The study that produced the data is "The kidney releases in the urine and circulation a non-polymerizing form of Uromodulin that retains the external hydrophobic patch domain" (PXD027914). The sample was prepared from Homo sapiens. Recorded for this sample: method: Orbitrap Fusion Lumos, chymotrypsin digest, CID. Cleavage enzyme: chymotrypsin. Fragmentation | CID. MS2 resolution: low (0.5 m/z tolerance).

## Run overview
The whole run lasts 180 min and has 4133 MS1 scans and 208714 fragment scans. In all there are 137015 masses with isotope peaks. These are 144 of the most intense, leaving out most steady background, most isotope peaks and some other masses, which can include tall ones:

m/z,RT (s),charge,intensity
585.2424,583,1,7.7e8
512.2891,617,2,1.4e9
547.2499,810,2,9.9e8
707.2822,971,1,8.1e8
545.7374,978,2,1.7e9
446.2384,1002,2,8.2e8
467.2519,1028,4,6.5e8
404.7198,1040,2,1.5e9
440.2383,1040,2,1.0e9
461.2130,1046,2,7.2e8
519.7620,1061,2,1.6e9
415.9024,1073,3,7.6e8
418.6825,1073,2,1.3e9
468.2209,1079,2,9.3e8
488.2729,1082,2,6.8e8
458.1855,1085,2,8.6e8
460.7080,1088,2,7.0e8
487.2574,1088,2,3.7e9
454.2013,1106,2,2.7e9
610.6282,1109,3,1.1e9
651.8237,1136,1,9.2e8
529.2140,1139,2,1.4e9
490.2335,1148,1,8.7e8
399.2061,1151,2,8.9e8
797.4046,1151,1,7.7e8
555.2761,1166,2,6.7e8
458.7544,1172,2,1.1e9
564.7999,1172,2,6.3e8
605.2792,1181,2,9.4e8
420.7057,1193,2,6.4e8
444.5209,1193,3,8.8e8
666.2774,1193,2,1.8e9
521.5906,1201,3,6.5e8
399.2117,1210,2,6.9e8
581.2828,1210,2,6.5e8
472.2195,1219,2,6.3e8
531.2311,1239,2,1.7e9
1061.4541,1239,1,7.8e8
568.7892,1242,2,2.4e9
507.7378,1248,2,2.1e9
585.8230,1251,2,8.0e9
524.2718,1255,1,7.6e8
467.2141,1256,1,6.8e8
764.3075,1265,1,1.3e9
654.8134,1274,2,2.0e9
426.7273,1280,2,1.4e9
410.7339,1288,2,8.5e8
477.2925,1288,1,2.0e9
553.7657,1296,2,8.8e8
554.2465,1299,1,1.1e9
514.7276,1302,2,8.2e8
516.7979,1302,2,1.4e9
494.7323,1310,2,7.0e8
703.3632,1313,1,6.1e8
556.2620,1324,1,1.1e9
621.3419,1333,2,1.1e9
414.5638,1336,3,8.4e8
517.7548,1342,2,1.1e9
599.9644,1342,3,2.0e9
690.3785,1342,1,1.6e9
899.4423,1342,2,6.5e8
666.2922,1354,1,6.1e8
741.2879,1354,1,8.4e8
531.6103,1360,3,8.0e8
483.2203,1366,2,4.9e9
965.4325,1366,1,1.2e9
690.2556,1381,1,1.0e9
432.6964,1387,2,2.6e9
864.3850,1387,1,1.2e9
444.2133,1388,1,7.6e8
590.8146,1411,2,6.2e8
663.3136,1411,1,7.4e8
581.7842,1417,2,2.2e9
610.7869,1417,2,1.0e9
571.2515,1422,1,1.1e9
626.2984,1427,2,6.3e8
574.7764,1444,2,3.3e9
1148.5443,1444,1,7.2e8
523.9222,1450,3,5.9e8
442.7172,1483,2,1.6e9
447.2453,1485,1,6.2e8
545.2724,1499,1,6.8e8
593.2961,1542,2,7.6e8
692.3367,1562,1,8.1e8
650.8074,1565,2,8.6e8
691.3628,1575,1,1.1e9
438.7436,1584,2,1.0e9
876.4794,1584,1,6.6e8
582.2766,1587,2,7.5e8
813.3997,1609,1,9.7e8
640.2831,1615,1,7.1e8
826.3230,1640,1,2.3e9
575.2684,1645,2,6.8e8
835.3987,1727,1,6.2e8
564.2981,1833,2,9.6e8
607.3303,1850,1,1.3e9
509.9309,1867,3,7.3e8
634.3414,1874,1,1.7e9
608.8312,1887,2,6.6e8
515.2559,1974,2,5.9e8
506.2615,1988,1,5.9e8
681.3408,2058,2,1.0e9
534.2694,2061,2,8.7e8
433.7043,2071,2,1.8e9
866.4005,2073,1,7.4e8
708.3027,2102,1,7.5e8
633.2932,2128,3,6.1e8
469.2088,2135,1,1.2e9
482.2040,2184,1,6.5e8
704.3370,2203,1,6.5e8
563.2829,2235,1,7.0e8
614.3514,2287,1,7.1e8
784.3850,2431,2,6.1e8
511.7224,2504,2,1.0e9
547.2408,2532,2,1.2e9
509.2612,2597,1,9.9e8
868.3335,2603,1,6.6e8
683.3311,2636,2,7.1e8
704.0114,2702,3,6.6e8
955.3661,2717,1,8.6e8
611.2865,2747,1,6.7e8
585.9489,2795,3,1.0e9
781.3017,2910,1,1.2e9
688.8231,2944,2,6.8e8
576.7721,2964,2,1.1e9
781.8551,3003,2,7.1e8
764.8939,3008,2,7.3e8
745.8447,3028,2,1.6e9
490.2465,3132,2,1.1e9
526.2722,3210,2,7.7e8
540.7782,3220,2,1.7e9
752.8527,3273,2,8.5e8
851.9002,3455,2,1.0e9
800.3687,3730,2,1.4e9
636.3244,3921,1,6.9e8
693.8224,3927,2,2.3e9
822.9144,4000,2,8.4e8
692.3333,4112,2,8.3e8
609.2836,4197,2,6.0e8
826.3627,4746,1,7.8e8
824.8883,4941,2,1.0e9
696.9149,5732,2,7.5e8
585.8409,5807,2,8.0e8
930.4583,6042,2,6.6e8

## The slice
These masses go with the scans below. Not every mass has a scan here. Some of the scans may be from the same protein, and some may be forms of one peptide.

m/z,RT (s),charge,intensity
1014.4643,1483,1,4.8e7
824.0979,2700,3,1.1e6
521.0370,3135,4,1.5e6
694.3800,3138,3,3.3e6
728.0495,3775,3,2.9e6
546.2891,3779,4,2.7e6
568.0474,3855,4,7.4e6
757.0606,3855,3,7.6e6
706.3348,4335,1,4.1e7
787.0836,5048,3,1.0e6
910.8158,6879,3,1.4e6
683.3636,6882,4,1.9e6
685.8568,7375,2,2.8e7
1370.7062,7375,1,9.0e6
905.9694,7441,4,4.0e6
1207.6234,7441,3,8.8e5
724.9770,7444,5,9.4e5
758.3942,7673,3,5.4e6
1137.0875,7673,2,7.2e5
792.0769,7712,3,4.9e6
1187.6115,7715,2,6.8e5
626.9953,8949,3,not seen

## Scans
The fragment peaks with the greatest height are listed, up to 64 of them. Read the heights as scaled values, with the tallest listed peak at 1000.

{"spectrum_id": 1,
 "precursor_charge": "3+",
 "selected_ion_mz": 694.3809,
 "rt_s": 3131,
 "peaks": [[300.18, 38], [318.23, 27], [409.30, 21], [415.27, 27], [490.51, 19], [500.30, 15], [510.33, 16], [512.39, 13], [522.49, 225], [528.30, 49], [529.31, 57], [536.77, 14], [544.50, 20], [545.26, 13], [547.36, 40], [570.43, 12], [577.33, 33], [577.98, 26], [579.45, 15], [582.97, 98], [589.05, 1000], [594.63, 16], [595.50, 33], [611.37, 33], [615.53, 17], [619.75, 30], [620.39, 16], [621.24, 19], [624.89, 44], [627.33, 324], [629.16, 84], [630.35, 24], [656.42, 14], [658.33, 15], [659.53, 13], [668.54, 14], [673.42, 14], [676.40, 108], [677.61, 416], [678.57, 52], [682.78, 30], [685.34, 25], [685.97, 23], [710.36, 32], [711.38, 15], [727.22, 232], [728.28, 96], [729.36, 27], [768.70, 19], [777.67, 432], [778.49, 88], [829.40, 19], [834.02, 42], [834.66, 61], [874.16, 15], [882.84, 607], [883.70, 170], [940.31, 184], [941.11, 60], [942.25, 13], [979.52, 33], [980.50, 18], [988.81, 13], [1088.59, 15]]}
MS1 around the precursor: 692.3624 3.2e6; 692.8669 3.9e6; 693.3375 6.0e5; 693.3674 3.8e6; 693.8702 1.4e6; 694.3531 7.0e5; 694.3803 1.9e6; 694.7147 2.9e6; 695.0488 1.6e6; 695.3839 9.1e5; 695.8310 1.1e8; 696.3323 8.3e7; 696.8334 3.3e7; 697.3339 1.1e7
Annotated peaks: 577.33 (y10++), 677.61 (y12++), 727.22 (y13++), 777.67 (y14++), 834.02 (y15++), 882.84 (y16++), 589.05 (y16+++), 940.31 (y17++), 318.23 (b3), 528.30 (b5), 629.16 (b6), 710.36 (b7-H2O), 582.97 (y16-H2O+++ or y16-NH3+++), 627.33 (b12++ or y11++), 630.35 (b6 isotope), 711.38 (b7-H2O isotope)
Likeliest peptide: DSDPITVTVPVEVSRKNPK - high

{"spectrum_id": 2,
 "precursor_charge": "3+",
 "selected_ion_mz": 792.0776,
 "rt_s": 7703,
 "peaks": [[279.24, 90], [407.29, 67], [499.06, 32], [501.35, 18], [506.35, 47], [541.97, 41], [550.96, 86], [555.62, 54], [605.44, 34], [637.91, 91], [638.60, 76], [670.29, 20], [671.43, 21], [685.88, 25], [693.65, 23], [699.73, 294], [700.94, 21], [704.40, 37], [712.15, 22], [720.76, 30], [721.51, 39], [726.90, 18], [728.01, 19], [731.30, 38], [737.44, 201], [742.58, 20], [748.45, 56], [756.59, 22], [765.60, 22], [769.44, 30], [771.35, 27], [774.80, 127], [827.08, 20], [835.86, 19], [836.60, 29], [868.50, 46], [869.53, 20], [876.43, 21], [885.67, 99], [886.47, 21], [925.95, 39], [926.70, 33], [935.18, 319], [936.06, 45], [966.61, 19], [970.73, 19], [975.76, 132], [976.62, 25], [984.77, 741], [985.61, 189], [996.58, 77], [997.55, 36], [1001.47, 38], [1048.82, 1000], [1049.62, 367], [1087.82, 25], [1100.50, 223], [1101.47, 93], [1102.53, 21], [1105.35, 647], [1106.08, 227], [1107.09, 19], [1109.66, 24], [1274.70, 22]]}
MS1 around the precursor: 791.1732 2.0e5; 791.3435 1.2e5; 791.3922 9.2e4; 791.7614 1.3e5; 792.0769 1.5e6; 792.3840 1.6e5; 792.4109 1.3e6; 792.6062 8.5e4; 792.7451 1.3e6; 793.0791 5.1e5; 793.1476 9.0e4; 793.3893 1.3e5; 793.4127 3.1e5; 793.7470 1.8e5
Annotated peaks: 279.24 (y2), 407.29 (y3), 506.35 (y4), 605.44 (y5), 704.40 (y6), 1274.70 (y12), 637.91 (y12++), 1087.82 (y21++), 1001.47 (b10), 1100.50 (b11), 550.96 (b11++), 671.43 (b14++), 720.76 (b15++), 885.67 (b18++), 935.18 (b19++), 984.77 (b20++), 1048.82 (b21++), 699.73 (b21+++), 1105.35 (b22++), 737.44 (b22+++), 975.76 (b20-H2O++), 1101.47 (b11 isotope)
Likeliest peptide: TVASHTSDSDVPSGVTEVVVKLF - high

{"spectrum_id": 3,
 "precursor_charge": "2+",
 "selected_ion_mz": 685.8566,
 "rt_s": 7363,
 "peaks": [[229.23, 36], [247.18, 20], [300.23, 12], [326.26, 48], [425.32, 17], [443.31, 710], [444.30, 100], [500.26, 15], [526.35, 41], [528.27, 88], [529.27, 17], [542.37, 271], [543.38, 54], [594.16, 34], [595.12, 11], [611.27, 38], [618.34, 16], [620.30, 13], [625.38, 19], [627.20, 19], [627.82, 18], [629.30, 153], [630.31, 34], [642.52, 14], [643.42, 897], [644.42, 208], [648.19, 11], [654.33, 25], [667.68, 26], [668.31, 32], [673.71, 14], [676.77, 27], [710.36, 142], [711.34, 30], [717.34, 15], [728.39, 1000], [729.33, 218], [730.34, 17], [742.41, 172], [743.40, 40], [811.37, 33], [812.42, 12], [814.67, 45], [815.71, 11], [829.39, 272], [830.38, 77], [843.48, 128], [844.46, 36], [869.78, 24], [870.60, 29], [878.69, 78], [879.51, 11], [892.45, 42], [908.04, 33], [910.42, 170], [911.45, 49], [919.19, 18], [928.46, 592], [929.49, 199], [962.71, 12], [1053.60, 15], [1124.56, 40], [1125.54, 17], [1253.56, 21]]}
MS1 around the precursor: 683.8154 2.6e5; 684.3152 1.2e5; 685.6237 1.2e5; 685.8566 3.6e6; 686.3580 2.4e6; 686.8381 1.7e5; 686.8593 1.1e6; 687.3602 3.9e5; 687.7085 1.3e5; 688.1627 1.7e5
Annotated peaks: 247.18 (y2), 443.31 (y4), 542.37 (y5), 643.42 (y6), 742.41 (y7), 843.48 (y8), 528.27 (b5), 629.30 (b6), 728.39 (b7), 829.39 (b8), 928.46 (b9), 1124.56 (b11), 1253.56 (b12), 229.23 (y2-H2O), 611.27 (b6-H2O), 710.36 (b7-H2O), 811.37 (b8-H2O), 910.42 (b9-H2O), 444.30 (y4 isotope), 529.27 (b5 isotope), 543.38 (y5 isotope), 630.31 (b6 isotope), 644.42 (y6 isotope), 711.34 (b7-H2O isotope), 729.33 (b7 isotope), 743.40 (y7 isotope), 812.42 (b8-H2O isotope), 830.38 (b8 isotope), 844.46 (y8 isotope), 911.45 (b9-H2O isotope), 929.49 (b9 isotope), 1125.54 (b11 isotope)
Likeliest peptide: DSDPITVTVPVEV - high

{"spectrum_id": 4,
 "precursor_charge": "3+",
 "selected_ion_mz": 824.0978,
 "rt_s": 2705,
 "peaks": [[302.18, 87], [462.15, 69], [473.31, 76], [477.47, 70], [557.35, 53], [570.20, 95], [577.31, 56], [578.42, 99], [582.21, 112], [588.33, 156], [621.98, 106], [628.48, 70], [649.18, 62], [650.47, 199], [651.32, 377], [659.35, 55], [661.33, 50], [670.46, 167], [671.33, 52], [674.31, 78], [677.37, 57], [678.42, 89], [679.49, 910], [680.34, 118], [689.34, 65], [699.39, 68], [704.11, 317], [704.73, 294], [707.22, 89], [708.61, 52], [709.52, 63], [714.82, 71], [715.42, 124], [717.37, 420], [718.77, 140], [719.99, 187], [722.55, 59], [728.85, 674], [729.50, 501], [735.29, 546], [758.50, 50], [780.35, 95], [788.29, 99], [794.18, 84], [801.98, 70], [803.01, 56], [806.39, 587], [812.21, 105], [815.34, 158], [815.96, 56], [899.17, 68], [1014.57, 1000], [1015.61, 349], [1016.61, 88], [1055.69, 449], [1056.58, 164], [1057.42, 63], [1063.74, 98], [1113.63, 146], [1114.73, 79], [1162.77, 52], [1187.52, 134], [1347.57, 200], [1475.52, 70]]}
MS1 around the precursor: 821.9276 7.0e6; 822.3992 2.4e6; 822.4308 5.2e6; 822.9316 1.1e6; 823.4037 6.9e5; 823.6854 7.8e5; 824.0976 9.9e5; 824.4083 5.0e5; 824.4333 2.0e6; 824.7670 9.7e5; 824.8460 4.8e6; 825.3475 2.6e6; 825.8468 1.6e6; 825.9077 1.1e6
Annotated peaks: 674.31 (y6), 1014.57 (y10), 1113.63 (y11), 557.35 (b5), 628.48 (b6), 715.42 (b7), 477.47 (b9++), 578.42 (b11++), 621.98 (b12++), 679.49 (b13++), 728.85 (b14++), 899.17 (b18++), 1063.74 (b21++), 709.52 (b21+++), 1162.77 (b23++), 719.99 (b14-H2O++), 670.46 (b13-H2O++ or b20-H2O+++), 1015.61 (y10 isotope), 1114.73 (y11 isotope)
Likeliest peptide: RVTTVASHTSDSDVPSGVTEVVVK - high

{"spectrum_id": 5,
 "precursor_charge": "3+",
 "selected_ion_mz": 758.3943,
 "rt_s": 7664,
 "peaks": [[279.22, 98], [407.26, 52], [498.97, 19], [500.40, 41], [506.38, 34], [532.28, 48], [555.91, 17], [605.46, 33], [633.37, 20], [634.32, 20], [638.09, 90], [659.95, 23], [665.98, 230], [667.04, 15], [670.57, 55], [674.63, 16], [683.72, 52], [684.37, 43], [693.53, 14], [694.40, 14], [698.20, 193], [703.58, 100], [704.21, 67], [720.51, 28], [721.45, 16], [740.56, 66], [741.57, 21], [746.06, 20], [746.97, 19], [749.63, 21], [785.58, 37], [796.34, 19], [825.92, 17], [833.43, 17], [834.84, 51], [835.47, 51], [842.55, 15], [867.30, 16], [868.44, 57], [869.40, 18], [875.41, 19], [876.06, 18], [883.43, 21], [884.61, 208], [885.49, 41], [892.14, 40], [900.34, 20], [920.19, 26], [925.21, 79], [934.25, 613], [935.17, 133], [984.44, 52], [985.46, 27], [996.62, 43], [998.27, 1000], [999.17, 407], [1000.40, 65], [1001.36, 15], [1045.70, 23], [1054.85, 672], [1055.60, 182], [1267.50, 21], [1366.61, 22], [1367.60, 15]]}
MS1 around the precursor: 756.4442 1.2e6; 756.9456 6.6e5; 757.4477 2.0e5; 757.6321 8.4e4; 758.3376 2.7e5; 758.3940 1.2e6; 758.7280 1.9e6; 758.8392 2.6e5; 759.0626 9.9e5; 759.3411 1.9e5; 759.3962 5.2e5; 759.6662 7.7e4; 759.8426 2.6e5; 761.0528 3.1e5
Compared with scan 2, the neutral mass is about 101.05 Da lighter. Shared peaks include that scan's y2, y3, y6 and y12++. Shifted by that mass, divided by the ion's charge: scan 2's b10 to 900.34 (b9 here), b18++ to 834.84 (b17++ here), b19++ to 884.61 (b18++ here), b21++ to 998.27 (b20++ here), b21+++ to 665.98 (b20+++ here).
Annotated peaks: 279.22 (y2), 407.26 (y3), 704.21 (y6), 638.09 (y12++), 698.20 (b7), 900.34 (b9), 834.84 (b17++), 884.61 (b18++), 998.27 (b20++), 665.98 (b20+++), 1054.85 (b21++), 703.58 (b21+++), 934.25 (y8 or b19++)
Likeliest peptide: VASHTSDSDVPSGVTEVVVKLF - high

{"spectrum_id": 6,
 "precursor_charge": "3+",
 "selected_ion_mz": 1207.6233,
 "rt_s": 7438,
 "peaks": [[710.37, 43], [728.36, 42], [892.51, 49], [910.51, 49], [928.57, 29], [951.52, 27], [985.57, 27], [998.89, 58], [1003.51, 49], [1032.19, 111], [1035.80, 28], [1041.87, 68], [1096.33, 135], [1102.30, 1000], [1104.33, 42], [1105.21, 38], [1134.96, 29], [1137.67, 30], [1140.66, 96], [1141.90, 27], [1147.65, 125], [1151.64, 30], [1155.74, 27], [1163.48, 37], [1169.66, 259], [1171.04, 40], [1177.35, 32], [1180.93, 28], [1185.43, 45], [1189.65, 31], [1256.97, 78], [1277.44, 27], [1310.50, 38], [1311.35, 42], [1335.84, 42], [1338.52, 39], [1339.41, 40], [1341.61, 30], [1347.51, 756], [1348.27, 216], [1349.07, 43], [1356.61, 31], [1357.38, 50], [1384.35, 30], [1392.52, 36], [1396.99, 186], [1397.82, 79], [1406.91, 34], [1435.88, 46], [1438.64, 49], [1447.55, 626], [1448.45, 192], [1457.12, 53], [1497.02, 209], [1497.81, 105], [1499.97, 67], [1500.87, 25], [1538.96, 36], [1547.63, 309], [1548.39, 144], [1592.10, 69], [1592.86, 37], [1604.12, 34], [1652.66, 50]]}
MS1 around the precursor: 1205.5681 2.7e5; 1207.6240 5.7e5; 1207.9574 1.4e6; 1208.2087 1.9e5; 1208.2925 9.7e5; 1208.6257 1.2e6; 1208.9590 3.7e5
Compared with scan 1, this peptide measures about 1539.73 Da heavier. Moved by the same mass, divided by the ion's charge: scan 1's y10++ to 1347.51 (y23++ here), y12++ to 1447.55 (y25++ here), y13++ to 1497.02 (y26++ here), y14++ to 1547.63 (y27++ here), y16+++ to 1102.30 (y29+++ here).
Annotated peaks: 951.52 (y8), 1151.64 (y10), 1347.51 (y23++), 1396.99 (y24++), 1447.55 (y25++), 1497.02 (y26++), 1547.63 (y27++), 1102.30 (y29+++), 1140.66 (y30+++), 1169.66 (y31+++), 728.36 (b7), 928.57 (b9), 1435.88 (b26++), 1499.97 (b27++), 1147.65 (b31+++), 710.37 (b7-H2O), 1032.19 (b19++ or y27+++)
Likeliest peptide: DSDPITVTVPVEVSRKNPKFMETVAEKALQEY - high

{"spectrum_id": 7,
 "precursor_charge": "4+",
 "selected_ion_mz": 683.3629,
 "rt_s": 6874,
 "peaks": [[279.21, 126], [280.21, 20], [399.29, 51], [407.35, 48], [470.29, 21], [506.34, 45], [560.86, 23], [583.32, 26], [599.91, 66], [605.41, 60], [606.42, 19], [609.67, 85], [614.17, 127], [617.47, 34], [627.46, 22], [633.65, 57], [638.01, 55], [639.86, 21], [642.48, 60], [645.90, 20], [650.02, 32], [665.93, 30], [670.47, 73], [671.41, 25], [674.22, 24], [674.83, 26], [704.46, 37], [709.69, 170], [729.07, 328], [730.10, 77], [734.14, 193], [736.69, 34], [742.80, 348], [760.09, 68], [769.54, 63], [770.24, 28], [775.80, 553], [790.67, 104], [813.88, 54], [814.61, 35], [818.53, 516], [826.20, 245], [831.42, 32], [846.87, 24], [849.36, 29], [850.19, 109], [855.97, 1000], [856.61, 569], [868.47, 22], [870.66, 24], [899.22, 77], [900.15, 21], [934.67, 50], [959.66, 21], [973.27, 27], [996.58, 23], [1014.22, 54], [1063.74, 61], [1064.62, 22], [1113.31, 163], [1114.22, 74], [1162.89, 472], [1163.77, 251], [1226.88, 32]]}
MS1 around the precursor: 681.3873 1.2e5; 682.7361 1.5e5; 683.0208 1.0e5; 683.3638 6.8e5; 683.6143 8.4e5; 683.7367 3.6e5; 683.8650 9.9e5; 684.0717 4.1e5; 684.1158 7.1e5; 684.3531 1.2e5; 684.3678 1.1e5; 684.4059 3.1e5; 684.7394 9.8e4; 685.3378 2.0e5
Relative to scan 4, this peptide measures about 260.15 Da heavier. The peaks in common include scan 4's b14++, b21++, b21+++ and b23++. Shifted by that mass: scan 4's y6 to 934.67 (y8 here).
Annotated peaks: 279.21 (y2), 407.35 (y3), 506.34 (y4), 605.41 (y5), 704.46 (y6), 934.67 (y8), 826.20 (y24+++), 729.07 (b14++), 849.36 (b17++), 1014.22 (b20++), 1063.74 (b21++), 709.69 (b21+++), 1113.31 (b22++), 742.80 (b22+++), 1162.89 (b23++), 775.80 (b23+++), 1226.88 (b24++), 818.53 (b24+++), 855.97 (b25+++), 606.42 (y5 isotope)
Likeliest peptide: RVTTVASHTSDSDVPSGVTEVVVKLF - fairly high

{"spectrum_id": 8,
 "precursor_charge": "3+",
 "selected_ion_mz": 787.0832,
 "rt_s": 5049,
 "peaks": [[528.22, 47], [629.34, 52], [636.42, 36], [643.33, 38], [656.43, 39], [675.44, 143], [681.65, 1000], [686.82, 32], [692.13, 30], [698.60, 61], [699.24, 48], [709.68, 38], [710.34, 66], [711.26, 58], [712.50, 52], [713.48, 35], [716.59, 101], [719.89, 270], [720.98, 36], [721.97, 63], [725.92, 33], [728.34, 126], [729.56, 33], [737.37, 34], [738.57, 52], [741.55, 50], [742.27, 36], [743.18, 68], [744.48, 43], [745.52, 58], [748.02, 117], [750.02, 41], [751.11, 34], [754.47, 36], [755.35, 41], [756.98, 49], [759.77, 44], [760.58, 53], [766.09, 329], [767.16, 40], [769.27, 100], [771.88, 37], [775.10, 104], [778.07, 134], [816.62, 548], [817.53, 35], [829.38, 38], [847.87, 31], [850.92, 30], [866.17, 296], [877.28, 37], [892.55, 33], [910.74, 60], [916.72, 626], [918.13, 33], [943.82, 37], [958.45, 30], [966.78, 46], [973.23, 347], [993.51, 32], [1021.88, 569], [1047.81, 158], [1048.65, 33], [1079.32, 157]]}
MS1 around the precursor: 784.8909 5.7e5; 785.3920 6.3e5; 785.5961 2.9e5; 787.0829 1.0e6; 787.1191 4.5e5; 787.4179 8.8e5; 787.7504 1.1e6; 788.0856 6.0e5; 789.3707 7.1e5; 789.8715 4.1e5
Compared with scan 1, this peptide measures about 278.11 Da heavier. The peaks in common include that scan's b5 and b6. Moved by the same mass, divided by the ion's charge: scan 1's y10++ to 716.59 (y12++ here), y12++ to 816.62 (y14++ here), y13++ to 866.17 (y15++ here), y14++ to 916.72 (y16++ here), y15++ to 973.23 (y17++ here).
Annotated peaks: 636.42 (y5), 716.59 (y12++), 766.09 (y13++), 816.62 (y14++), 866.17 (y15++), 916.72 (y16++), 973.23 (y17++), 1021.88 (y18++), 681.65 (y18+++), 1079.32 (y19++), 719.89 (y19+++), 528.22 (b5), 629.34 (b6), 728.34 (b7), 829.38 (b8)
Likeliest peptide: DSDPITVTVPVEVSRKNPKFM - fairly high

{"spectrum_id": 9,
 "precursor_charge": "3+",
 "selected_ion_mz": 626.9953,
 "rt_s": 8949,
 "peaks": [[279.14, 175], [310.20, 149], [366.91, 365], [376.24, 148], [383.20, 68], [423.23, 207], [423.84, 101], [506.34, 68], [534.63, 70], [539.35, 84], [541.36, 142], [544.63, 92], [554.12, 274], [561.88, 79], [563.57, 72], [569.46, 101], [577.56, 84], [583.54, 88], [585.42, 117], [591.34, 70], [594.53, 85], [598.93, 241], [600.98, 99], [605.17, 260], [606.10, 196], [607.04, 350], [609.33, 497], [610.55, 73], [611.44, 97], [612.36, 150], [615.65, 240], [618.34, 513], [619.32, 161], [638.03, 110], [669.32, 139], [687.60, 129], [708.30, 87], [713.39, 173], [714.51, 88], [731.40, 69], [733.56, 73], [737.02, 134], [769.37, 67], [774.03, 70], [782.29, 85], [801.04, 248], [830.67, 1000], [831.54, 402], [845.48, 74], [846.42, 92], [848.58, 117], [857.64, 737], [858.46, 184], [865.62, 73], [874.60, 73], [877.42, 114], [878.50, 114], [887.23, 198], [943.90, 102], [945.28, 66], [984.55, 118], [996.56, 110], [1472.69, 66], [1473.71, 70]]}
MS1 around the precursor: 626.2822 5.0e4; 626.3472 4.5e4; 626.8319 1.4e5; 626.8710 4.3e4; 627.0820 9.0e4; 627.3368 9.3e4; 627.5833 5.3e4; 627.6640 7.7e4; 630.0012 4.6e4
Compared with scan 5, this peptide measures about 394.20 Da lighter. The peaks in common include that scan's y2. Shifted by that mass, divided by the ion's charge: that scan's b20++ to 801.04 (b16++ here), b21++ to 857.64 (b17++ here).
Annotated peaks: 279.14 (y2), 506.34 (y4), 423.84 (b9++), 945.28 (b10), 1472.69 (b15), 737.02 (b15++), 801.04 (b16++), 857.64 (b17++), 848.58 (b17-H2O++), 605.17 (b6 or y5), 638.03 (y12++ or b13++), 687.60 (y13++ or b14++), 846.42 (b9 or y16++), 1473.71 (b15 isotope)
Likeliest peptide: TSDSDVPSGVTEVVVKLF - fairly high

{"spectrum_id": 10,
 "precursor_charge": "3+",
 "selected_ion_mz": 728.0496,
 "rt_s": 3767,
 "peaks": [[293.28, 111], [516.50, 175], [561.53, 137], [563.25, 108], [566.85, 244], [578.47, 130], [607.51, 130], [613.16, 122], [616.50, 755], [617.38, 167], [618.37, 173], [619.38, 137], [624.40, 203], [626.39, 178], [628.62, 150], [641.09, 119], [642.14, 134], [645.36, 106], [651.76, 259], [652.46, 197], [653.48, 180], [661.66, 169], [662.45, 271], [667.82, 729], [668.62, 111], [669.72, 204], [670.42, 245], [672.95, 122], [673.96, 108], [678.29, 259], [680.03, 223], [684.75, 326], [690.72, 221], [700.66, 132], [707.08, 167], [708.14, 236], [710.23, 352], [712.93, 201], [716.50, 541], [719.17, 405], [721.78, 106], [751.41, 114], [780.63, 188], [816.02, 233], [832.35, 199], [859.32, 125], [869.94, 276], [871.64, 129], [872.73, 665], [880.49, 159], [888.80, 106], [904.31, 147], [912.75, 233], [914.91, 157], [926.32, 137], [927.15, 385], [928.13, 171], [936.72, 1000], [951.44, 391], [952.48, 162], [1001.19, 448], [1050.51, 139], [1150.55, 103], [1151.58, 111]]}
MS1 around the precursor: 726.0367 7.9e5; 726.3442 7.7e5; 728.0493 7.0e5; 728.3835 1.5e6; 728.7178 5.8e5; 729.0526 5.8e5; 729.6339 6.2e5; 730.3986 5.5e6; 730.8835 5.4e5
Compared with scan 6, the neutral mass is about 1438.72 Da lighter. The peaks in common include that scan's y8 and y10. Shifted by that mass, divided by the ion's charge: scan 6's b26++ to 716.50 (b12++ here), b27++ to 780.63 (b13++ here), b31+++ to 667.82 (b17+++ here).
Annotated peaks: 751.41 (y6), 880.49 (y7), 951.44 (y8), 1050.51 (y9), 1151.58 (y10), 641.09 (y11++), 624.40 (b5), 516.50 (b8++), 566.85 (b9++), 616.50 (b10++), 651.76 (b11++), 716.50 (b12++), 780.63 (b13++), 816.02 (b14++), 872.73 (b15++), 936.72 (b16++), 1001.19 (b17++), 667.82 (b17+++), 607.51 (b10-H2O++ or b5-NH3), 952.48 (y8 isotope)
Likeliest peptide: RKNPKFMETVAEKALQEY - high

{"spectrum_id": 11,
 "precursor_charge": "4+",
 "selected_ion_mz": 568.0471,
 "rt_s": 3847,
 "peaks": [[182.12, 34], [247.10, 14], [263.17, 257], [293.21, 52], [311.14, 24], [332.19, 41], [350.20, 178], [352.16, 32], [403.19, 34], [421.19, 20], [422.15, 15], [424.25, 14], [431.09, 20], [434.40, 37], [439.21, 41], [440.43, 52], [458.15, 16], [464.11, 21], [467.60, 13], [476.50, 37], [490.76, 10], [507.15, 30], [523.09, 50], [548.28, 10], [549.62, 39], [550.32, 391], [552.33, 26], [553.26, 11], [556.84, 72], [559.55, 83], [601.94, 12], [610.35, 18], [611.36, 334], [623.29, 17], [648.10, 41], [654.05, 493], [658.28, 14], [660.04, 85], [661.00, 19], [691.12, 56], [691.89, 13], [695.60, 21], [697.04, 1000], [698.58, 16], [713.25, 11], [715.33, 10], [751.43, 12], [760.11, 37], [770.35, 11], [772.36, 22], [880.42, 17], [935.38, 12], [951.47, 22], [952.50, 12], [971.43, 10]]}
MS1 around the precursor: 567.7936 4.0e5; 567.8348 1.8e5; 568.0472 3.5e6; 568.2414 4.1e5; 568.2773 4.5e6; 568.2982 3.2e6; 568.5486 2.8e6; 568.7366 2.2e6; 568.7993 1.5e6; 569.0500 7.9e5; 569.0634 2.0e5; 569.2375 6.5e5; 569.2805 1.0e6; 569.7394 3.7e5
Relative to scan 10, the neutral mass is about 87.03 Da heavier. Recurring here: that scan's y8. Moved by the same mass, divided by the ion's charge: scan 10's b8++ to 559.55 (b9++ here), b10++ to 660.04 (b11++ here), b11++ to 695.60 (b12++ here), b12++ to 760.11 (b13++ here), b17+++ to 697.04 (b18+++ here).
Annotated peaks: 182.12 (y1), 311.14 (y2), 439.21 (y3), 552.33 (y4), 951.47 (y8), 476.50 (y8++), 559.55 (b9++), 660.04 (b11++), 695.60 (b12++), 760.11 (b13++), 611.36 (b16+++), 654.05 (b17+++), 697.04 (b18+++), 293.21 (y2-H2O), 421.19 (y3-H2O), 553.26 (y4 isotope), 952.50 (y8 isotope)
Likeliest peptide: SRKNPKFMETVAEKALQEY - high

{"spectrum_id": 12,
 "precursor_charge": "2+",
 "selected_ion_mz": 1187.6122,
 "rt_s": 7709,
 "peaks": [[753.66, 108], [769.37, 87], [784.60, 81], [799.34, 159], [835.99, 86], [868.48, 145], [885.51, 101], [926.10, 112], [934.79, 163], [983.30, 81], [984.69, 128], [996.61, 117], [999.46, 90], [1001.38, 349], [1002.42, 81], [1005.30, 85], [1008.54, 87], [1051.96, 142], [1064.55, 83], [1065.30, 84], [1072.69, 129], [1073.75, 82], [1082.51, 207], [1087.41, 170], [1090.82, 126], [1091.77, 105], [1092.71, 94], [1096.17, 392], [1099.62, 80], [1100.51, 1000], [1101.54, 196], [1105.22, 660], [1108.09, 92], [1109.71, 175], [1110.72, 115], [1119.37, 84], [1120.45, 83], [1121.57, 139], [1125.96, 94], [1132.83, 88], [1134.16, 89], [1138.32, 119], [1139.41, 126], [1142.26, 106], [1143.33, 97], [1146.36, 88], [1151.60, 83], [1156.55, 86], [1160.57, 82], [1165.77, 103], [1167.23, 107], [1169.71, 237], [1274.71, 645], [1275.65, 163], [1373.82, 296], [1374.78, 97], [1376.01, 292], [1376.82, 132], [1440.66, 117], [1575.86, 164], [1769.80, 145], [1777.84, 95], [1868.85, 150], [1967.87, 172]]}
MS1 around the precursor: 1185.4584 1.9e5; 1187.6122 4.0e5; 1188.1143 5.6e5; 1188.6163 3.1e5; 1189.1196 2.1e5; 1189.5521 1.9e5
Same neutral mass as scan 2, in a different charge state and at about the same time. Recurring here: that scan's b10, b11, b18++, b22++ and y12.
Annotated peaks: 1274.71 (y12), 1373.82 (y13), 1575.86 (y15), 1777.84 (y17), 1008.54 (y19++), 799.34 (b8), 1001.38 (b10), 1100.51 (b11), 1440.66 (b15), 835.99 (b17++), 1769.80 (b18), 885.51 (b18++), 1868.85 (b19), 1967.87 (b20), 1105.22 (b22++), 983.30 (b10-H2O), 1082.51 (b11-H2O), 1096.17 (b22-H2O++), 1002.42 (b10 isotope), 1101.54 (b11 isotope), 1275.65 (y12 isotope), 1374.78 (y13 isotope)
Likeliest peptide: TVASHTSDSDVPSGVTEVVVKLF - high

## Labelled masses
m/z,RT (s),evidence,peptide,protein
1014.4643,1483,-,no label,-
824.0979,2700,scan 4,RVTTVASHTSDSDVPSGVTEVVVK,CLU
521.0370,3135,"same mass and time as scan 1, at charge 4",DSDPITVTVPVEVSRKNPK,CLU
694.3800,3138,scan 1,DSDPITVTVPVEVSRKNPK,CLU
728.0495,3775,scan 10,RKNPKFMETVAEKALQEY,CLU
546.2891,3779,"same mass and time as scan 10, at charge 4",RKNPKFMETVAEKALQEY,CLU
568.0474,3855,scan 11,SRKNPKFMETVAEKALQEY,CLU
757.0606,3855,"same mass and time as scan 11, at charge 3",SRKNPKFMETVAEKALQEY,CLU
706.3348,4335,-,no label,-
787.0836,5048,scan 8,DSDPITVTVPVEVSRKNPKFM,CLU
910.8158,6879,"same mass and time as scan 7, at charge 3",RVTTVASHTSDSDVPSGVTEVVVKLF,CLU
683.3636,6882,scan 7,RVTTVASHTSDSDVPSGVTEVVVKLF,CLU
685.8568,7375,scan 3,DSDPITVTVPVEV,CLU
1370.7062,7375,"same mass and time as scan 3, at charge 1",DSDPITVTVPVEV,CLU
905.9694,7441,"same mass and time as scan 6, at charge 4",DSDPITVTVPVEVSRKNPKFMETVAEKALQEY,CLU
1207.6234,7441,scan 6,DSDPITVTVPVEVSRKNPKFMETVAEKALQEY,CLU
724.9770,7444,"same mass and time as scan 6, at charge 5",DSDPITVTVPVEVSRKNPKFMETVAEKALQEY,CLU
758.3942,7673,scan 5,VASHTSDSDVPSGVTEVVVKLF,CLU
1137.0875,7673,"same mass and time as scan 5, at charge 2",VASHTSDSDVPSGVTEVVVKLF,CLU
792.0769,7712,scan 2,TVASHTSDSDVPSGVTEVVVKLF,CLU
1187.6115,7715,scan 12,TVASHTSDSDVPSGVTEVVVKLF,CLU
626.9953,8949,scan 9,TSDSDVPSGVTEVVVKLF,CLU

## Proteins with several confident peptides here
- Scans 1, 2, 3, 4, 5, 6, 7, 8, 9, 10, 11 and 12: 11 peptides of Clusterin (CLU, P10909). These scans cover residues 385-442 of its 449 residues.